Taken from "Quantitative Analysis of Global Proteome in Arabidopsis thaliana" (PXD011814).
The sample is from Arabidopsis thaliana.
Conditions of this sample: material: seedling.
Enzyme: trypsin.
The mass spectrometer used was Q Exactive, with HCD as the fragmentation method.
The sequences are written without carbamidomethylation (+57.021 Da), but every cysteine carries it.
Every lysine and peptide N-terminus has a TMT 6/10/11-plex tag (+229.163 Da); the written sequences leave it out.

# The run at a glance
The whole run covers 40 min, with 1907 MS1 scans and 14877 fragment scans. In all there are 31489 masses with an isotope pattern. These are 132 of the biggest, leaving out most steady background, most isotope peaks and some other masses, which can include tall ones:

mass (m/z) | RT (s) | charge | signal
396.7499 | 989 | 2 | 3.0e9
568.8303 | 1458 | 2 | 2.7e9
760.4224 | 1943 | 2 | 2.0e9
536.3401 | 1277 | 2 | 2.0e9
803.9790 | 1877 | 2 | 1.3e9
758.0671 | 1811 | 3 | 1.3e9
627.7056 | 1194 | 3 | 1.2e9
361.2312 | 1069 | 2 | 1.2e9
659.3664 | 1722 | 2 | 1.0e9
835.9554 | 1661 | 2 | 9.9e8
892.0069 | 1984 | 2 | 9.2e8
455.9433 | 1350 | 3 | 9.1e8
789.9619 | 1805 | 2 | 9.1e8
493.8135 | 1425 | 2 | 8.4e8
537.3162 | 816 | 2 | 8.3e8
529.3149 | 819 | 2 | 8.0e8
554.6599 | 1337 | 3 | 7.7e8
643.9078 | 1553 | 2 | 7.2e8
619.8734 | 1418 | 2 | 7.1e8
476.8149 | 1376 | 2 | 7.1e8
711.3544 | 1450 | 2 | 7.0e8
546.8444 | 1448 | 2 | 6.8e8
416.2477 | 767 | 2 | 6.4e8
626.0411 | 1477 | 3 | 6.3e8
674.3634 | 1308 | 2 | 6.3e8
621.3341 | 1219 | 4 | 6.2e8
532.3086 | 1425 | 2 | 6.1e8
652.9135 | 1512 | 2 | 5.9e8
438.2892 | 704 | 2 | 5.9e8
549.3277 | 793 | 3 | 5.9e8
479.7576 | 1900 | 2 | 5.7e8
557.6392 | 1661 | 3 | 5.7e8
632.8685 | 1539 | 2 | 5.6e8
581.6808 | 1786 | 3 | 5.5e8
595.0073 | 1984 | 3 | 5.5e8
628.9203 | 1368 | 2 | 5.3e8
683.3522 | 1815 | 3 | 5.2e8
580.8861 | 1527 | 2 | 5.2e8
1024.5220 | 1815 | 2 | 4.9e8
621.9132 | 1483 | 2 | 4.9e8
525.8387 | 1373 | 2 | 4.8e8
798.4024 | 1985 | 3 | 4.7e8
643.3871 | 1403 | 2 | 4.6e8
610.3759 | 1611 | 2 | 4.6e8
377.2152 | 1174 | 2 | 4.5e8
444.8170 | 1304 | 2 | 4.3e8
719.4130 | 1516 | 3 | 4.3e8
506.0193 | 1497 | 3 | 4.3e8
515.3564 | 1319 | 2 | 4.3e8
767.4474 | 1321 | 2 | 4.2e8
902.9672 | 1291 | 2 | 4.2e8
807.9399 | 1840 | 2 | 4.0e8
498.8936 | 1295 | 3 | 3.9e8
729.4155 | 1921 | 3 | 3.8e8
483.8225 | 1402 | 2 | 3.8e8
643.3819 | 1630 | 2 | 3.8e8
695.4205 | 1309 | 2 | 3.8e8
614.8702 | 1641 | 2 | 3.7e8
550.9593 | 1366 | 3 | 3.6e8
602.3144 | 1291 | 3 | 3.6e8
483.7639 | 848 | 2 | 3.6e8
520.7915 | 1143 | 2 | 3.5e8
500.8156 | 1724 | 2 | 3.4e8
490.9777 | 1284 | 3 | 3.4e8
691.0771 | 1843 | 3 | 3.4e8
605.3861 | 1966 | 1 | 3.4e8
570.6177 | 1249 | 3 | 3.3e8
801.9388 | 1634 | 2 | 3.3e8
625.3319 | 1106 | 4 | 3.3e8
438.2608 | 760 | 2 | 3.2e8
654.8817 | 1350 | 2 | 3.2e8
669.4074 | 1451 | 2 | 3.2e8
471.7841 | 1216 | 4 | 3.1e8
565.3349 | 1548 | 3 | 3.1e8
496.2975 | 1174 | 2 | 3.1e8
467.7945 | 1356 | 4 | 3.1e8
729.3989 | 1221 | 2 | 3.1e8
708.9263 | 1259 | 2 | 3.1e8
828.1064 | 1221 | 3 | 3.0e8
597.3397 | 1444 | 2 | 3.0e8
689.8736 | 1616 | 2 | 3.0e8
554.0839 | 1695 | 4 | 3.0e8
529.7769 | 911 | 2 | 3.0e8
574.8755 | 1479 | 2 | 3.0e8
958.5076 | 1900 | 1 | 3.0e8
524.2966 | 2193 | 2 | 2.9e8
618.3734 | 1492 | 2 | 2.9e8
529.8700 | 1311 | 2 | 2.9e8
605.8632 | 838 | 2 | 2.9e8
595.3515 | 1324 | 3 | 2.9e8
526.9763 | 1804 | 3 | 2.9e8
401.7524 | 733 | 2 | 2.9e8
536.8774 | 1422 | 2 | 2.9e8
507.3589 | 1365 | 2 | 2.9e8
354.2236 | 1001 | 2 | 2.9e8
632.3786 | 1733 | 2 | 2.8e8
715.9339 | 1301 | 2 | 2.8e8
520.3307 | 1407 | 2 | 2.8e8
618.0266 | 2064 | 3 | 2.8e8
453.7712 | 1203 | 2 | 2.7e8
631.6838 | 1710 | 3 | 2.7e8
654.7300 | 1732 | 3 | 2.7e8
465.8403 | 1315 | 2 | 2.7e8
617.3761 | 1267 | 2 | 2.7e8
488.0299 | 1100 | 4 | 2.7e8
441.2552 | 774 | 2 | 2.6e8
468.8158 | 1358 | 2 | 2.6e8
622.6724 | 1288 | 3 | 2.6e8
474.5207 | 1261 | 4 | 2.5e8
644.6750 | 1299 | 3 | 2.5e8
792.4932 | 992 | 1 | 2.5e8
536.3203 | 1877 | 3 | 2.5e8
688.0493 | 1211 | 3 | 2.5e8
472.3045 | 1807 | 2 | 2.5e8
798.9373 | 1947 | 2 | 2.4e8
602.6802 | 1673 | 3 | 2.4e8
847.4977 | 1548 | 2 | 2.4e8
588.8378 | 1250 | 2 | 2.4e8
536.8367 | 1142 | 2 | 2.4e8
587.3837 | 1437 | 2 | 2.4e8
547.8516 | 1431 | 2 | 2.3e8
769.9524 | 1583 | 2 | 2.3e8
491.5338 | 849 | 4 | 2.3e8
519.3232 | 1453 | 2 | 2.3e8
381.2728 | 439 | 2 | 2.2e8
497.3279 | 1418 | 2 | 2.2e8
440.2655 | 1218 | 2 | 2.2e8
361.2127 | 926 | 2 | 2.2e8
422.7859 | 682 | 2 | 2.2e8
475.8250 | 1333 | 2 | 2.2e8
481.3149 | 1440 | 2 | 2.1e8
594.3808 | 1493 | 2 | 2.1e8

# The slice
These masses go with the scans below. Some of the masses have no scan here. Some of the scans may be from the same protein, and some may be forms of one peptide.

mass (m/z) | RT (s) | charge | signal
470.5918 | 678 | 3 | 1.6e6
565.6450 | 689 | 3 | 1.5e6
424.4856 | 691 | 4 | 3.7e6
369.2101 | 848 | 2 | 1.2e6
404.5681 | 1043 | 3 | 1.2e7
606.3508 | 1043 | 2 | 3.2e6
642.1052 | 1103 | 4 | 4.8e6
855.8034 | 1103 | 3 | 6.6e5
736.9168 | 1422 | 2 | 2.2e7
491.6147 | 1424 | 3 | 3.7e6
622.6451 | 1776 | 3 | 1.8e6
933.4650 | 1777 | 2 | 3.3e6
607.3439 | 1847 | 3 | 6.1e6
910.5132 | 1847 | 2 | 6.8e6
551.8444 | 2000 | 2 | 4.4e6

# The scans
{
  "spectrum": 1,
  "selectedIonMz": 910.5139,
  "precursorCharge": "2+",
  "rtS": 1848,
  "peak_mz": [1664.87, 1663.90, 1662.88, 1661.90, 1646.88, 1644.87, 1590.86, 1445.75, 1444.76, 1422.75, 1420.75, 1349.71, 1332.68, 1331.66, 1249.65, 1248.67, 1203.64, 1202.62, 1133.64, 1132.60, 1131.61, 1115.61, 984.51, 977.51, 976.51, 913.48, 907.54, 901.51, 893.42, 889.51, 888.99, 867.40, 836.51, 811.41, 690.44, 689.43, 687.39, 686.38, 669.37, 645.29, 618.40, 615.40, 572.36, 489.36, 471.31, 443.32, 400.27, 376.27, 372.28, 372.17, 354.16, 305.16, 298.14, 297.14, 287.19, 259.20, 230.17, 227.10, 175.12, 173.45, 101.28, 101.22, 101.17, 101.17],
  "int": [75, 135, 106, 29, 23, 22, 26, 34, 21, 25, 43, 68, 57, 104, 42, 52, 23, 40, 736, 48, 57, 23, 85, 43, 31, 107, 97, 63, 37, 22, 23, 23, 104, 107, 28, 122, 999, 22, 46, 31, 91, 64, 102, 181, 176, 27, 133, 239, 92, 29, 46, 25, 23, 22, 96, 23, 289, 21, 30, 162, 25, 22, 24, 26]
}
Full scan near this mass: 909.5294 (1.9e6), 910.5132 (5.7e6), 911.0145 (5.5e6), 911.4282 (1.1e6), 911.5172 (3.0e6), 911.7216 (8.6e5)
Candidate sequences:
- GLATDPEAFAELK | 0.99
From: Chlorophyll a-b binding protein 2, chloroplastic (LHCB1.1, P0CJ48) (or a close relative)
What each peak is:
- y1, 376.27
- y2, 489.36
- y3, 618.40
- y4, 689.43
- y5, 836.51
- y6, 907.54
- y8, 1133.64
- y9, 1248.67
- y10, 1349.71
- y11, 1420.75
- b1, 287.19
- b2, 400.27
- b3, 471.31
- b4, 572.36
- b5, 687.39
- b7, 913.48
- b8, 984.51
- b10, 1202.62
- b11, 1331.66
- b12, 1444.76
- y8-H2O, 1115.61
- y10-NH3, 1332.68
- b5-H2O, 669.37
- a1, 259.20
- a2, 372.28
- a3, 443.32
- precursor-H2O 2+, 901.51
- internal PE, 227.10
- internal PEA, 298.14
- internal PEAFAE, 645.29
- tag ion, 230.17
- b12 isotope, 1445.75

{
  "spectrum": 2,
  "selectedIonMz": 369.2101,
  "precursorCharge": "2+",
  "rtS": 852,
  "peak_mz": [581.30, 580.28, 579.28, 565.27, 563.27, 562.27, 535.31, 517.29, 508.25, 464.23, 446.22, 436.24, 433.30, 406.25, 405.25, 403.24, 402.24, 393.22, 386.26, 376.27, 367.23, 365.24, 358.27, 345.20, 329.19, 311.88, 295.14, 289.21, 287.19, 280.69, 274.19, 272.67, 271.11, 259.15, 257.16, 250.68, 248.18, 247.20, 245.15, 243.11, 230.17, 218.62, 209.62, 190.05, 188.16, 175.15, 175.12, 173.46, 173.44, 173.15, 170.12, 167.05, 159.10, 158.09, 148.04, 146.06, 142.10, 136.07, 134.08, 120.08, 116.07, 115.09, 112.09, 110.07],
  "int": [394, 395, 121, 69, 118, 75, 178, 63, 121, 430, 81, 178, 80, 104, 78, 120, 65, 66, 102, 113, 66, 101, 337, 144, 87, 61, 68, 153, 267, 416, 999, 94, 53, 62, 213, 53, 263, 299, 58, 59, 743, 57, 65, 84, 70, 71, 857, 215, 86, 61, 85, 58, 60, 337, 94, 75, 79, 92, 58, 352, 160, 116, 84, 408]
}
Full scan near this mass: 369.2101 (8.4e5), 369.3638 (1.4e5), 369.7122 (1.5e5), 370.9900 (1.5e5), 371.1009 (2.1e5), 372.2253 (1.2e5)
Candidate sequences: unknown

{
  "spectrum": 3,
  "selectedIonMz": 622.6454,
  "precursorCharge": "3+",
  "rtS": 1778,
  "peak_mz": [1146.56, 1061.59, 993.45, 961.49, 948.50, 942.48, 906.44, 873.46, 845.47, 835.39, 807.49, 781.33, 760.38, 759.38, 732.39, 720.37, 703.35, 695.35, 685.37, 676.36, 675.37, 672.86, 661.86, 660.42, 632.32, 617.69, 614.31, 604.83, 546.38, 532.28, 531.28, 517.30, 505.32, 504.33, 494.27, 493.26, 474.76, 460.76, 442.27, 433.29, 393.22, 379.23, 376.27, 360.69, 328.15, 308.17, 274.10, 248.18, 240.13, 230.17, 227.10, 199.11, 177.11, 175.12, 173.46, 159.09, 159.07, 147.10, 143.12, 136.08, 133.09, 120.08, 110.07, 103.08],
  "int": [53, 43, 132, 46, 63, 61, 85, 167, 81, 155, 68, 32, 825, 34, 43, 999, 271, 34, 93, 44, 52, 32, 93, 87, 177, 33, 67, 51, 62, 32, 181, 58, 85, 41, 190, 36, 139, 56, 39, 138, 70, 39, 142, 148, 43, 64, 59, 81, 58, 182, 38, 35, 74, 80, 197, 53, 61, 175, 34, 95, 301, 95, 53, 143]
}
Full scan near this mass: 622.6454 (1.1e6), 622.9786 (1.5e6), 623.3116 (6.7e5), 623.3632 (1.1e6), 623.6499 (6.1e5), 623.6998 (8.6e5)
Candidate sequences:
- WDTAGLSADPETFAR | 0.99
From: Chlorophyll a-b binding protein 2, chloroplastic (LHCB1.1, P0CJ48) (or a close relative)
What each peak is:
- y1, 175.12
- y3, 393.22
- y4, 494.27
- y6, 720.37
- y6 2+, 360.69
- y7, 835.39
- y8, 906.44
- y9, 993.45
- b2, 531.28
- b3, 632.32
- b4, 703.35
- b5, 760.38
- b6, 873.46
- b9, 1146.56
- b3-H2O, 614.31
- b7-H2O, 942.48
- a4, 675.37
- a5, 732.39
- a6, 845.47
- internal SA, 159.07
- internal PE-CO, 199.11
- internal PE, 227.10
- internal SAD, 274.10
- internal PET, 328.15
- immonium F, 120.08
- immonium W, 159.09
- tag ion, 230.17

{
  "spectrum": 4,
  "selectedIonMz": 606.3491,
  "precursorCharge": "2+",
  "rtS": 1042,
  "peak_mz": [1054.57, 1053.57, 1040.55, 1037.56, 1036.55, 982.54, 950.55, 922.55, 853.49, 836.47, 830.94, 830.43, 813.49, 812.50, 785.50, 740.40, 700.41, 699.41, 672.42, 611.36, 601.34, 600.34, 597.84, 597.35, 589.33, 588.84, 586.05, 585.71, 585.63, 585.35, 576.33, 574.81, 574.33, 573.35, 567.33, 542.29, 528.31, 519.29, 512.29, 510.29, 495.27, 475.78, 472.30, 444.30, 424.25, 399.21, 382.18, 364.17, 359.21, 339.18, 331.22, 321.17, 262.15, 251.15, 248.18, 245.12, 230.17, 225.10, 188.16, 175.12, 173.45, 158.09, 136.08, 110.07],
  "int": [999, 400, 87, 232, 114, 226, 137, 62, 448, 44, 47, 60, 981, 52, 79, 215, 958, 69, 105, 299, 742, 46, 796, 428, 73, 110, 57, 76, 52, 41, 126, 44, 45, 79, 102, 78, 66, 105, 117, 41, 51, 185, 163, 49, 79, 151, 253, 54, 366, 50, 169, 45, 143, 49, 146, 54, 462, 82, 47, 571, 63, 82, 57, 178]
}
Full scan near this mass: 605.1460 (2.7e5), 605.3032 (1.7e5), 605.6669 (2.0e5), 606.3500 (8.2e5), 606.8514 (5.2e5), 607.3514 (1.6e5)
Candidate sequences:
- ELEVIHSR | 0.99
From: Chlorophyll a-b binding protein 2, chloroplastic (LHCB1.1, P0CJ48) (or a close relative)
What each peak is:
- y1, 175.12
- y2, 262.15
- y3, 399.21
- y4, 512.29
- y5, 611.36
- y6, 740.40
- y7, 853.49
- b1, 359.21
- b2, 472.30
- b3, 601.34
- b4, 700.41
- b5, 813.49
- b6, 950.55
- b6 2+, 475.78
- b7 2+, 519.29
- y1-NH3, 158.09
- y2-NH3, 245.12
- y3-NH3, 382.18
- y7-NH3, 836.47
- b7-H2O 2+, 510.29
- a1, 331.22
- a2, 444.30
- a3, 573.35
- a5, 785.50
- precursor-H2O 2+, 597.35
- precursor-NH3 2+, 597.84
- internal HS, 225.10
- internal IH, 251.15
- immonium H, 110.07
- tag ion, 230.17

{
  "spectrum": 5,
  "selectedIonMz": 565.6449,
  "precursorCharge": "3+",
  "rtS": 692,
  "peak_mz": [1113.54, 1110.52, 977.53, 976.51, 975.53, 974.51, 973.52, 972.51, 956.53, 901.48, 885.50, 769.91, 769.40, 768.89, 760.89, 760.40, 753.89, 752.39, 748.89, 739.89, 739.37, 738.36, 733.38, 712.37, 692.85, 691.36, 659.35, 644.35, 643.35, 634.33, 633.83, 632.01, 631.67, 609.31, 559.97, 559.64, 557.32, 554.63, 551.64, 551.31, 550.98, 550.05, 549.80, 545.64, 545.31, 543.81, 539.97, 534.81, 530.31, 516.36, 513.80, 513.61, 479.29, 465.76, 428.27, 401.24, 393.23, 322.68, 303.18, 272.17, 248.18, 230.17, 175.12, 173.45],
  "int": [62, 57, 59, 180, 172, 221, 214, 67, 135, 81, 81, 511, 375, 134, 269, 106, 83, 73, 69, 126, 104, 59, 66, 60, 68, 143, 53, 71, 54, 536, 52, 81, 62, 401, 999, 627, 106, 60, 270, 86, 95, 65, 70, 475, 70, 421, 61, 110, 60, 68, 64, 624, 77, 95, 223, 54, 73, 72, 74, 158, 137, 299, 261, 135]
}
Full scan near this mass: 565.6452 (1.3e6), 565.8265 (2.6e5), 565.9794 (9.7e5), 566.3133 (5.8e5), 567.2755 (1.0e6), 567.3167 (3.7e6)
Candidate sequences:
- YTDEGKDRPR | 0.99
From: Galacturonosyltransferase 8 (GAUT8, Q9LSG3)
What each peak is:
- y1, 175.12
- y2, 272.17
- y3, 428.27
- y6 2+, 479.29
- y7 2+, 543.81
- b1, 393.23
- b3, 609.31
- b4, 738.36
- b7 2+, 634.33
- b8 2+, 712.37
- y7-H2O 2+, 534.81
- y9-NH3 2+, 643.35
- b9-NH3 2+, 752.39
- precursor-H2O 3+, 559.64
- precursor-NH3 3+, 559.97
- internal GKD, 530.31
- internal DEGK, 659.35
- tag ion, 230.17

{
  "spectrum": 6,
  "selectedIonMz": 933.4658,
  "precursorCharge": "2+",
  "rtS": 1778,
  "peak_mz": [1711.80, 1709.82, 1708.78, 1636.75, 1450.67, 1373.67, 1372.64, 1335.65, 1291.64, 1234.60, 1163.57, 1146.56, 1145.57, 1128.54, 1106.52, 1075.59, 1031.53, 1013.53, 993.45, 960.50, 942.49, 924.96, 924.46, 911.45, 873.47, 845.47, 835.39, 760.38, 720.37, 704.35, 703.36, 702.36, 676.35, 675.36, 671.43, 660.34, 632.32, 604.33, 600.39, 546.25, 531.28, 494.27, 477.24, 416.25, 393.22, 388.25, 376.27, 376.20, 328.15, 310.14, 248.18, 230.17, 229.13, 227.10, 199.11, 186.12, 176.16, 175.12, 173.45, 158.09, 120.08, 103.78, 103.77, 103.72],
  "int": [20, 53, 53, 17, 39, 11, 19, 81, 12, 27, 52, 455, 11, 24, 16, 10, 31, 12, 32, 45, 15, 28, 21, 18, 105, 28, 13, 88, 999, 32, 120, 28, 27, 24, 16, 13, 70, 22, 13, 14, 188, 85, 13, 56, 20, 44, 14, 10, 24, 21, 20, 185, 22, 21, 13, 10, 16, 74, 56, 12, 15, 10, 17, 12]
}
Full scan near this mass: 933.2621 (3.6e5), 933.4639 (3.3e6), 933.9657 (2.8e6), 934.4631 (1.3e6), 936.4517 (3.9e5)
Same neutral mass as scan 3, in a different charge state and at about the same time. Recurring here: that scan's b6, b9, y1, y3, y4, y6, y7 and y9.
Candidate sequences:
- WDTAGLSADPETFAR | 0.99
From: Chlorophyll a-b binding protein 2, chloroplastic (LHCB1.1, P0CJ48) (or a close relative)
What each peak is:
- y1, 175.12
- y3, 393.22
- y4, 494.27
- y6, 720.37
- y7, 835.39
- y9, 993.45
- y11, 1163.57
- y12, 1234.60
- y13, 1335.65
- y14, 1450.67
- b1, 416.25
- b2, 531.28
- b3, 632.32
- b4, 703.36
- b5, 760.38
- b6, 873.47
- b7, 960.50
- b8, 1031.53
- b9, 1146.56
- b11, 1372.64
- y1-NH3, 158.09
- y2-NH3, 229.13
- y3-NH3, 376.20
- y4-NH3, 477.24
- y6-H2O, 702.36
- b7-H2O, 942.49
- b8-H2O, 1013.53
- b9-H2O, 1128.54
- a1, 388.25
- a3, 604.33
- a4, 675.36
- a6, 845.47
- precursor-H2O 2+, 924.46
- internal PE-CO, 199.11
- internal PE, 227.10
- internal PET-H2O, 310.14
- internal PET, 328.15
- internal PETFA, 546.25
- immonium F, 120.08
- tag ion, 230.17
- precursor-H2O 2+ isotope, 924.96

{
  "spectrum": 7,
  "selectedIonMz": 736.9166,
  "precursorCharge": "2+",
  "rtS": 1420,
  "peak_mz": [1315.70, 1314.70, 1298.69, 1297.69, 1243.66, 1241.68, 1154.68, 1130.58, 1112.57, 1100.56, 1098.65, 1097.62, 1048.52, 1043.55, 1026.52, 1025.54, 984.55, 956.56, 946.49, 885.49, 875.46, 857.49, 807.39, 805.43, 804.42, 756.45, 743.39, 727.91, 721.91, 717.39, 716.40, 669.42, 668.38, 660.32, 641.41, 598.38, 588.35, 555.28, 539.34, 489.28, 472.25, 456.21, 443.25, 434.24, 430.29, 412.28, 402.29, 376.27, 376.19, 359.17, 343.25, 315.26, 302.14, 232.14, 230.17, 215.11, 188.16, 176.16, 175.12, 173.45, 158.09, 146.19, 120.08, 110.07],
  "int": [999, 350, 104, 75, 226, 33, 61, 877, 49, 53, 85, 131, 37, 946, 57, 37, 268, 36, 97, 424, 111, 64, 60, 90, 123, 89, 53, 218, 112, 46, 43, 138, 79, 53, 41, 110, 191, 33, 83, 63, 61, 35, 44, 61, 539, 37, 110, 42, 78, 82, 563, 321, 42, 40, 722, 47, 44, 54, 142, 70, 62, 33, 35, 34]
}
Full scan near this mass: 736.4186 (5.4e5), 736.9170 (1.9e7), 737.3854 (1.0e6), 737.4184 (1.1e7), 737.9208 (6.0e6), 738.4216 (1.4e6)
Candidate sequences:
- LSPAASEVLGSGR | 0.99
From: Chlorophyll a-b binding protein 2, chloroplastic (LHCB1.1, P0CJ48) (or a close relative)
What each peak is:
- y1, 175.12
- y2, 232.14
- y4, 376.19
- y5, 489.28
- y6, 588.35
- y7, 717.39
- y8, 804.42
- y9, 875.46
- y10, 946.49
- y11, 1043.55
- y12, 1130.58
- b1, 343.25
- b2, 430.29
- b4, 598.38
- b5, 669.42
- b6, 756.45
- b7, 885.49
- b8, 984.55
- b11, 1241.68
- y1-NH3, 158.09
- y2-NH3, 215.11
- y3-NH3, 302.14
- y4-NH3, 359.17
- y5-NH3, 472.25
- y11-H2O, 1025.54
- y11-NH3, 1026.52
- y12-H2O, 1112.57
- b2-H2O, 412.28
- a1, 315.26
- a2, 402.29
- a5, 641.41
- a7, 857.49
- a8, 956.56
- precursor-H2O 2+, 727.91
- internal PAASE, 456.21
- internal PAASEV, 555.28
- tag ion, 230.17

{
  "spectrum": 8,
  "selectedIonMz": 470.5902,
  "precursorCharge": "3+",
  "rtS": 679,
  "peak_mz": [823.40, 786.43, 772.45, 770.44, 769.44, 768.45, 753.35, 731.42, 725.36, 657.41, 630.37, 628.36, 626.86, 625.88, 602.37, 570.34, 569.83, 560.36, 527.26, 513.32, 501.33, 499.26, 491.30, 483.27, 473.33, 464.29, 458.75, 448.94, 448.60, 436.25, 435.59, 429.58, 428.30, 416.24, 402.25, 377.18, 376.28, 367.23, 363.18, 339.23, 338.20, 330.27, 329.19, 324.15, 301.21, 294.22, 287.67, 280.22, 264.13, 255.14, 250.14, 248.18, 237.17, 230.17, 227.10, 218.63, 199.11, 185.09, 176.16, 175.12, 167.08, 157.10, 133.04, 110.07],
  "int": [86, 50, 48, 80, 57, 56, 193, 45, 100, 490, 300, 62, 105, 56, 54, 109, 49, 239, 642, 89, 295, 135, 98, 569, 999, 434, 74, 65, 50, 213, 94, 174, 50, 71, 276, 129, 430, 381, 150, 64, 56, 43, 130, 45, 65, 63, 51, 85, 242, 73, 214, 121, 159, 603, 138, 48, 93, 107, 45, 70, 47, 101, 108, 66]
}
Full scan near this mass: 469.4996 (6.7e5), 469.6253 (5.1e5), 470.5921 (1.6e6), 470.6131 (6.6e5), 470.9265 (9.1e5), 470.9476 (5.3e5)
Candidate sequences:
- HCPEPSPK | 0.99
From: Probable methyltransferase PMT23 (At2g40280, Q9SIZ3)
What each peak is:
- y1, 376.28
- y2, 473.33
- y2 2+, 237.17
- y3, 560.36
- y4, 657.41
- b1, 367.23
- b2, 527.26
- b2 2+, 264.13
- b4, 753.35
- b4 2+, 377.18
- y5-H2O, 768.45
- a1, 339.23
- a2, 499.26
- a4, 725.36
- internal PS-CO, 157.10
- internal PS-H2O, 167.08
- internal PS, 185.09
- internal PE-CO, 199.11
- internal PE, 227.10
- internal PEP, 324.15
- immonium H, 110.07
- immonium C(cam), 133.04
- tag ion, 230.17

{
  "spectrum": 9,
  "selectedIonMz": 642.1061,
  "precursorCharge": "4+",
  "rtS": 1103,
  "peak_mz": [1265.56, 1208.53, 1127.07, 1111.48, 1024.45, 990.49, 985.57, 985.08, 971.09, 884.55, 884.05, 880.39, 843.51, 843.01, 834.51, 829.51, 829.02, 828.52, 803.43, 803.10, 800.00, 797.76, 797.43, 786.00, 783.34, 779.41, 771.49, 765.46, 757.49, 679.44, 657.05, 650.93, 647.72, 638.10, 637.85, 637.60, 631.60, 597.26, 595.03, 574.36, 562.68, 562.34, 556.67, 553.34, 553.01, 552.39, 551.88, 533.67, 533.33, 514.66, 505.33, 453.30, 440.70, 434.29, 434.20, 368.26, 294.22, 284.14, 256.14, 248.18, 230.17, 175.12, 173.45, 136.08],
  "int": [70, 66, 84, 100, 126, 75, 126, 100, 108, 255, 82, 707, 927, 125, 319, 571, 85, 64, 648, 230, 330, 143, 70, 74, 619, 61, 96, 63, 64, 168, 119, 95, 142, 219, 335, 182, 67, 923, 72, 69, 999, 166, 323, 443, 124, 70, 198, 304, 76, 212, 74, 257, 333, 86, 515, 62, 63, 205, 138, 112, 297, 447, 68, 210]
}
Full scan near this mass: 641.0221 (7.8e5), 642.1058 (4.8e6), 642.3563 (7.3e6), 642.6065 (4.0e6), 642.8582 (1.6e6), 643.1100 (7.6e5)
Candidate sequences:
- KASKPTGPSGSPWYGSDR | 0.99
From: a variant or close relative of Chlorophyll a-b binding protein 2, chloroplastic (LHCB1.1, P0CJ48)
What each peak is:
- y1, 175.12
- y4, 434.20
- y5, 597.26
- y6, 783.34
- y7, 880.39
- y7 2+, 440.70
- y9, 1024.45
- y10, 1111.48
- y11, 1208.53
- y12, 1265.56
- b1 2+, 294.22
- b4 2+, 551.88
- b4 3+, 368.26
- b6 2+, 650.93
- b6 3+, 434.29
- b7 2+, 679.44
- b7 3+, 453.30
- b9 2+, 771.49
- b9 3+, 514.66
- b10 2+, 800.00
- b10 3+, 533.67
- b11 2+, 843.51
- b11 3+, 562.68
- b12 3+, 595.03
- b13 2+, 985.08
- b13 3+, 657.05
- b17 3+, 797.76
- b11-H2O 2+, 834.51
- precursor-H2O 4+, 637.60
- precursor-NH3 4+, 637.85
- internal PW-CO, 256.14
- internal PW, 284.14
- immonium Y, 136.08
- tag ion, 230.17
- precursor-NH3 4+ isotope, 638.10

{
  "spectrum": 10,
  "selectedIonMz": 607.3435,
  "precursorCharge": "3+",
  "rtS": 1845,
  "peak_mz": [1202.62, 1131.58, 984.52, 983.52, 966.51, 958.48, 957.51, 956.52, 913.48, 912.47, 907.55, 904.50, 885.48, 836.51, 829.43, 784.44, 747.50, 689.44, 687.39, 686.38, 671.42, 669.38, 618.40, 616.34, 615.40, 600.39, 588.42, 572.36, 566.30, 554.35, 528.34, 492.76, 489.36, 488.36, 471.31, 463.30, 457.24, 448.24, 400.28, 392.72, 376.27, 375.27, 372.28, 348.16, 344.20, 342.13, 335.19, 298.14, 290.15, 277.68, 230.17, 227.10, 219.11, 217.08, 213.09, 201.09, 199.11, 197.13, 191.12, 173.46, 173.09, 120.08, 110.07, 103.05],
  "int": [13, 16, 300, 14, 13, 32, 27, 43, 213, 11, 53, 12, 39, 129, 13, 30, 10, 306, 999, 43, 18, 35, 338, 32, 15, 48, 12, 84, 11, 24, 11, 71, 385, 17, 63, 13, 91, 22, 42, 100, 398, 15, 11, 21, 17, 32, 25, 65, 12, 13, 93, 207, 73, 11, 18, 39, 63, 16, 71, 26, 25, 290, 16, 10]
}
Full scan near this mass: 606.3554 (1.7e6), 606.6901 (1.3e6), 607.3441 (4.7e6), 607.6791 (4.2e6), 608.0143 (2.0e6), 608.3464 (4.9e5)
Same neutral mass as scan 1, at another charge and at about the same time. Shared peaks include that scan's b8, b10, y1, y2, y3, y4, y5 and y6.
Candidate sequences:
- GLATDPEAFAELK | 0.99
From: Chlorophyll a-b binding protein 2, chloroplastic (LHCB1.1, P0CJ48) (or a close relative)
What each peak is:
- y1, 376.27
- y2, 489.36
- y3, 618.40
- y4, 689.44
- y5, 836.51
- y6, 907.55
- b2, 400.28
- b3, 471.31
- b4, 572.36
- b5, 687.39
- b6, 784.44
- b7, 913.48
- b8, 984.52
- b9, 1131.58
- b10, 1202.62
- y3-H2O, 600.39
- y4-H2O, 671.42
- b4-H2O, 554.35
- b5-H2O, 669.38
- b8-H2O, 966.51
- a2, 372.28
- a7, 885.48
- a8, 956.52
- internal AT, 173.09
- internal AF-CO, 191.12
- internal PE-CO, 199.11
- internal EA, 201.09
- internal DP, 213.09
- internal TD, 217.08
- internal AF, 219.11
- internal PE, 227.10
- internal AFA, 290.15
- internal PEA, 298.14
- internal DPE, 342.13
- internal EAF, 348.16
- immonium F, 120.08
- tag ion, 230.17

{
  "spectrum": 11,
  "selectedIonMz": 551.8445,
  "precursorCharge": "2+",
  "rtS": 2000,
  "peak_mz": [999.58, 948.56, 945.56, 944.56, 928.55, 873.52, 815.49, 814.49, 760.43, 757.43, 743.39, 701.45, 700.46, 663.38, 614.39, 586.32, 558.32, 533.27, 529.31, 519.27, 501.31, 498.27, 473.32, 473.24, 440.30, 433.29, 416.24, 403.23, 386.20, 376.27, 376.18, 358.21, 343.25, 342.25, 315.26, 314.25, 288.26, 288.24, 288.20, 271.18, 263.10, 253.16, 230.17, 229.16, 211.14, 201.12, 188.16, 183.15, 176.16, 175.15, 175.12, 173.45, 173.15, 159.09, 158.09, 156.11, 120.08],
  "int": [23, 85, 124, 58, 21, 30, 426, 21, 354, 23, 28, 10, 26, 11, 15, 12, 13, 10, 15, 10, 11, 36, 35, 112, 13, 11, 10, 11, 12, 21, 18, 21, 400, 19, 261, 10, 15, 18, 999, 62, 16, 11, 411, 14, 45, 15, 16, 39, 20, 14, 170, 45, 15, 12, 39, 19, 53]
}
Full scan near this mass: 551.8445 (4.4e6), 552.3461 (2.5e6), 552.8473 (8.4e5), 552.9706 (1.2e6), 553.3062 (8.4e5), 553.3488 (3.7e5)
Candidate sequences:
- IPLFDLR | 0.90
From: Alpha/beta-Hydrolases superfamily protein (MXI10.2, F4KA67)
What each peak is:
- y1, 175.12
- y2, 288.20
- y3, 403.23
- y5, 663.38
- y6, 760.43
- b1, 343.25
- b2, 440.30
- b4, 700.46
- b5, 815.49
- y1-NH3, 158.09
- y2-NH3, 271.18
- y3-NH3, 386.20
- y4-NH3, 533.27
- a1, 315.26
- internal PL-CO, 183.15
- internal PL, 211.14
- internal FD, 263.10
- internal PLF, 358.21
- internal LFD, 376.18
- internal PLFD, 473.24
- internal PLFDL, 586.32
- immonium F, 120.08
- tag ion, 230.17

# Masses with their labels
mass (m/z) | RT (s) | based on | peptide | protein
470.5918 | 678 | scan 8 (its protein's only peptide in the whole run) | HCPEPSPK | At2g40280 (rests on one peptide)
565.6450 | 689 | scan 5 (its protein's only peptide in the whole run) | YTDEGKDRPR | GAUT8 (rests on one peptide)
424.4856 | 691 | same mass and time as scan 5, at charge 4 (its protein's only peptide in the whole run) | YTDEGKDRPR | GAUT8 (rests on one peptide)
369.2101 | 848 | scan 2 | unknown | -
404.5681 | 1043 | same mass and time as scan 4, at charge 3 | ELEVIHSR | LHCB1.1 (or a close relative)
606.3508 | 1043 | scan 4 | ELEVIHSR | LHCB1.1 (or a close relative)
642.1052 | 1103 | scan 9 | KASKPTGPSGSPWYGSDR | a variant or close relative of LHCB1.1
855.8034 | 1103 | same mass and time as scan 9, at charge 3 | KASKPTGPSGSPWYGSDR | a variant or close relative of LHCB1.1
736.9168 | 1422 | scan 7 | LSPAASEVLGSGR | LHCB1.1 (or a close relative)
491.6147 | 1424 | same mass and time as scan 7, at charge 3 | LSPAASEVLGSGR | LHCB1.1 (or a close relative)
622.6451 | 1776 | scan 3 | WDTAGLSADPETFAR | LHCB1.1 (or a close relative)
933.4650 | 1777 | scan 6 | WDTAGLSADPETFAR | LHCB1.1 (or a close relative)
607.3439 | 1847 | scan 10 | GLATDPEAFAELK | LHCB1.1 (or a close relative)
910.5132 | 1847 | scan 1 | GLATDPEAFAELK | LHCB1.1 (or a close relative)
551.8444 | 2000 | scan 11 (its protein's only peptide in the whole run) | IPLFDLR | MXI10.2 (rests on one peptide)

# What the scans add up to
- Scans 1, 3, 4, 6, 7, 9 and 10: 5 peptides of Chlorophyll a-b binding protein 2, chloroplastic (LHCB1.1, P0CJ48) or of its close relatives.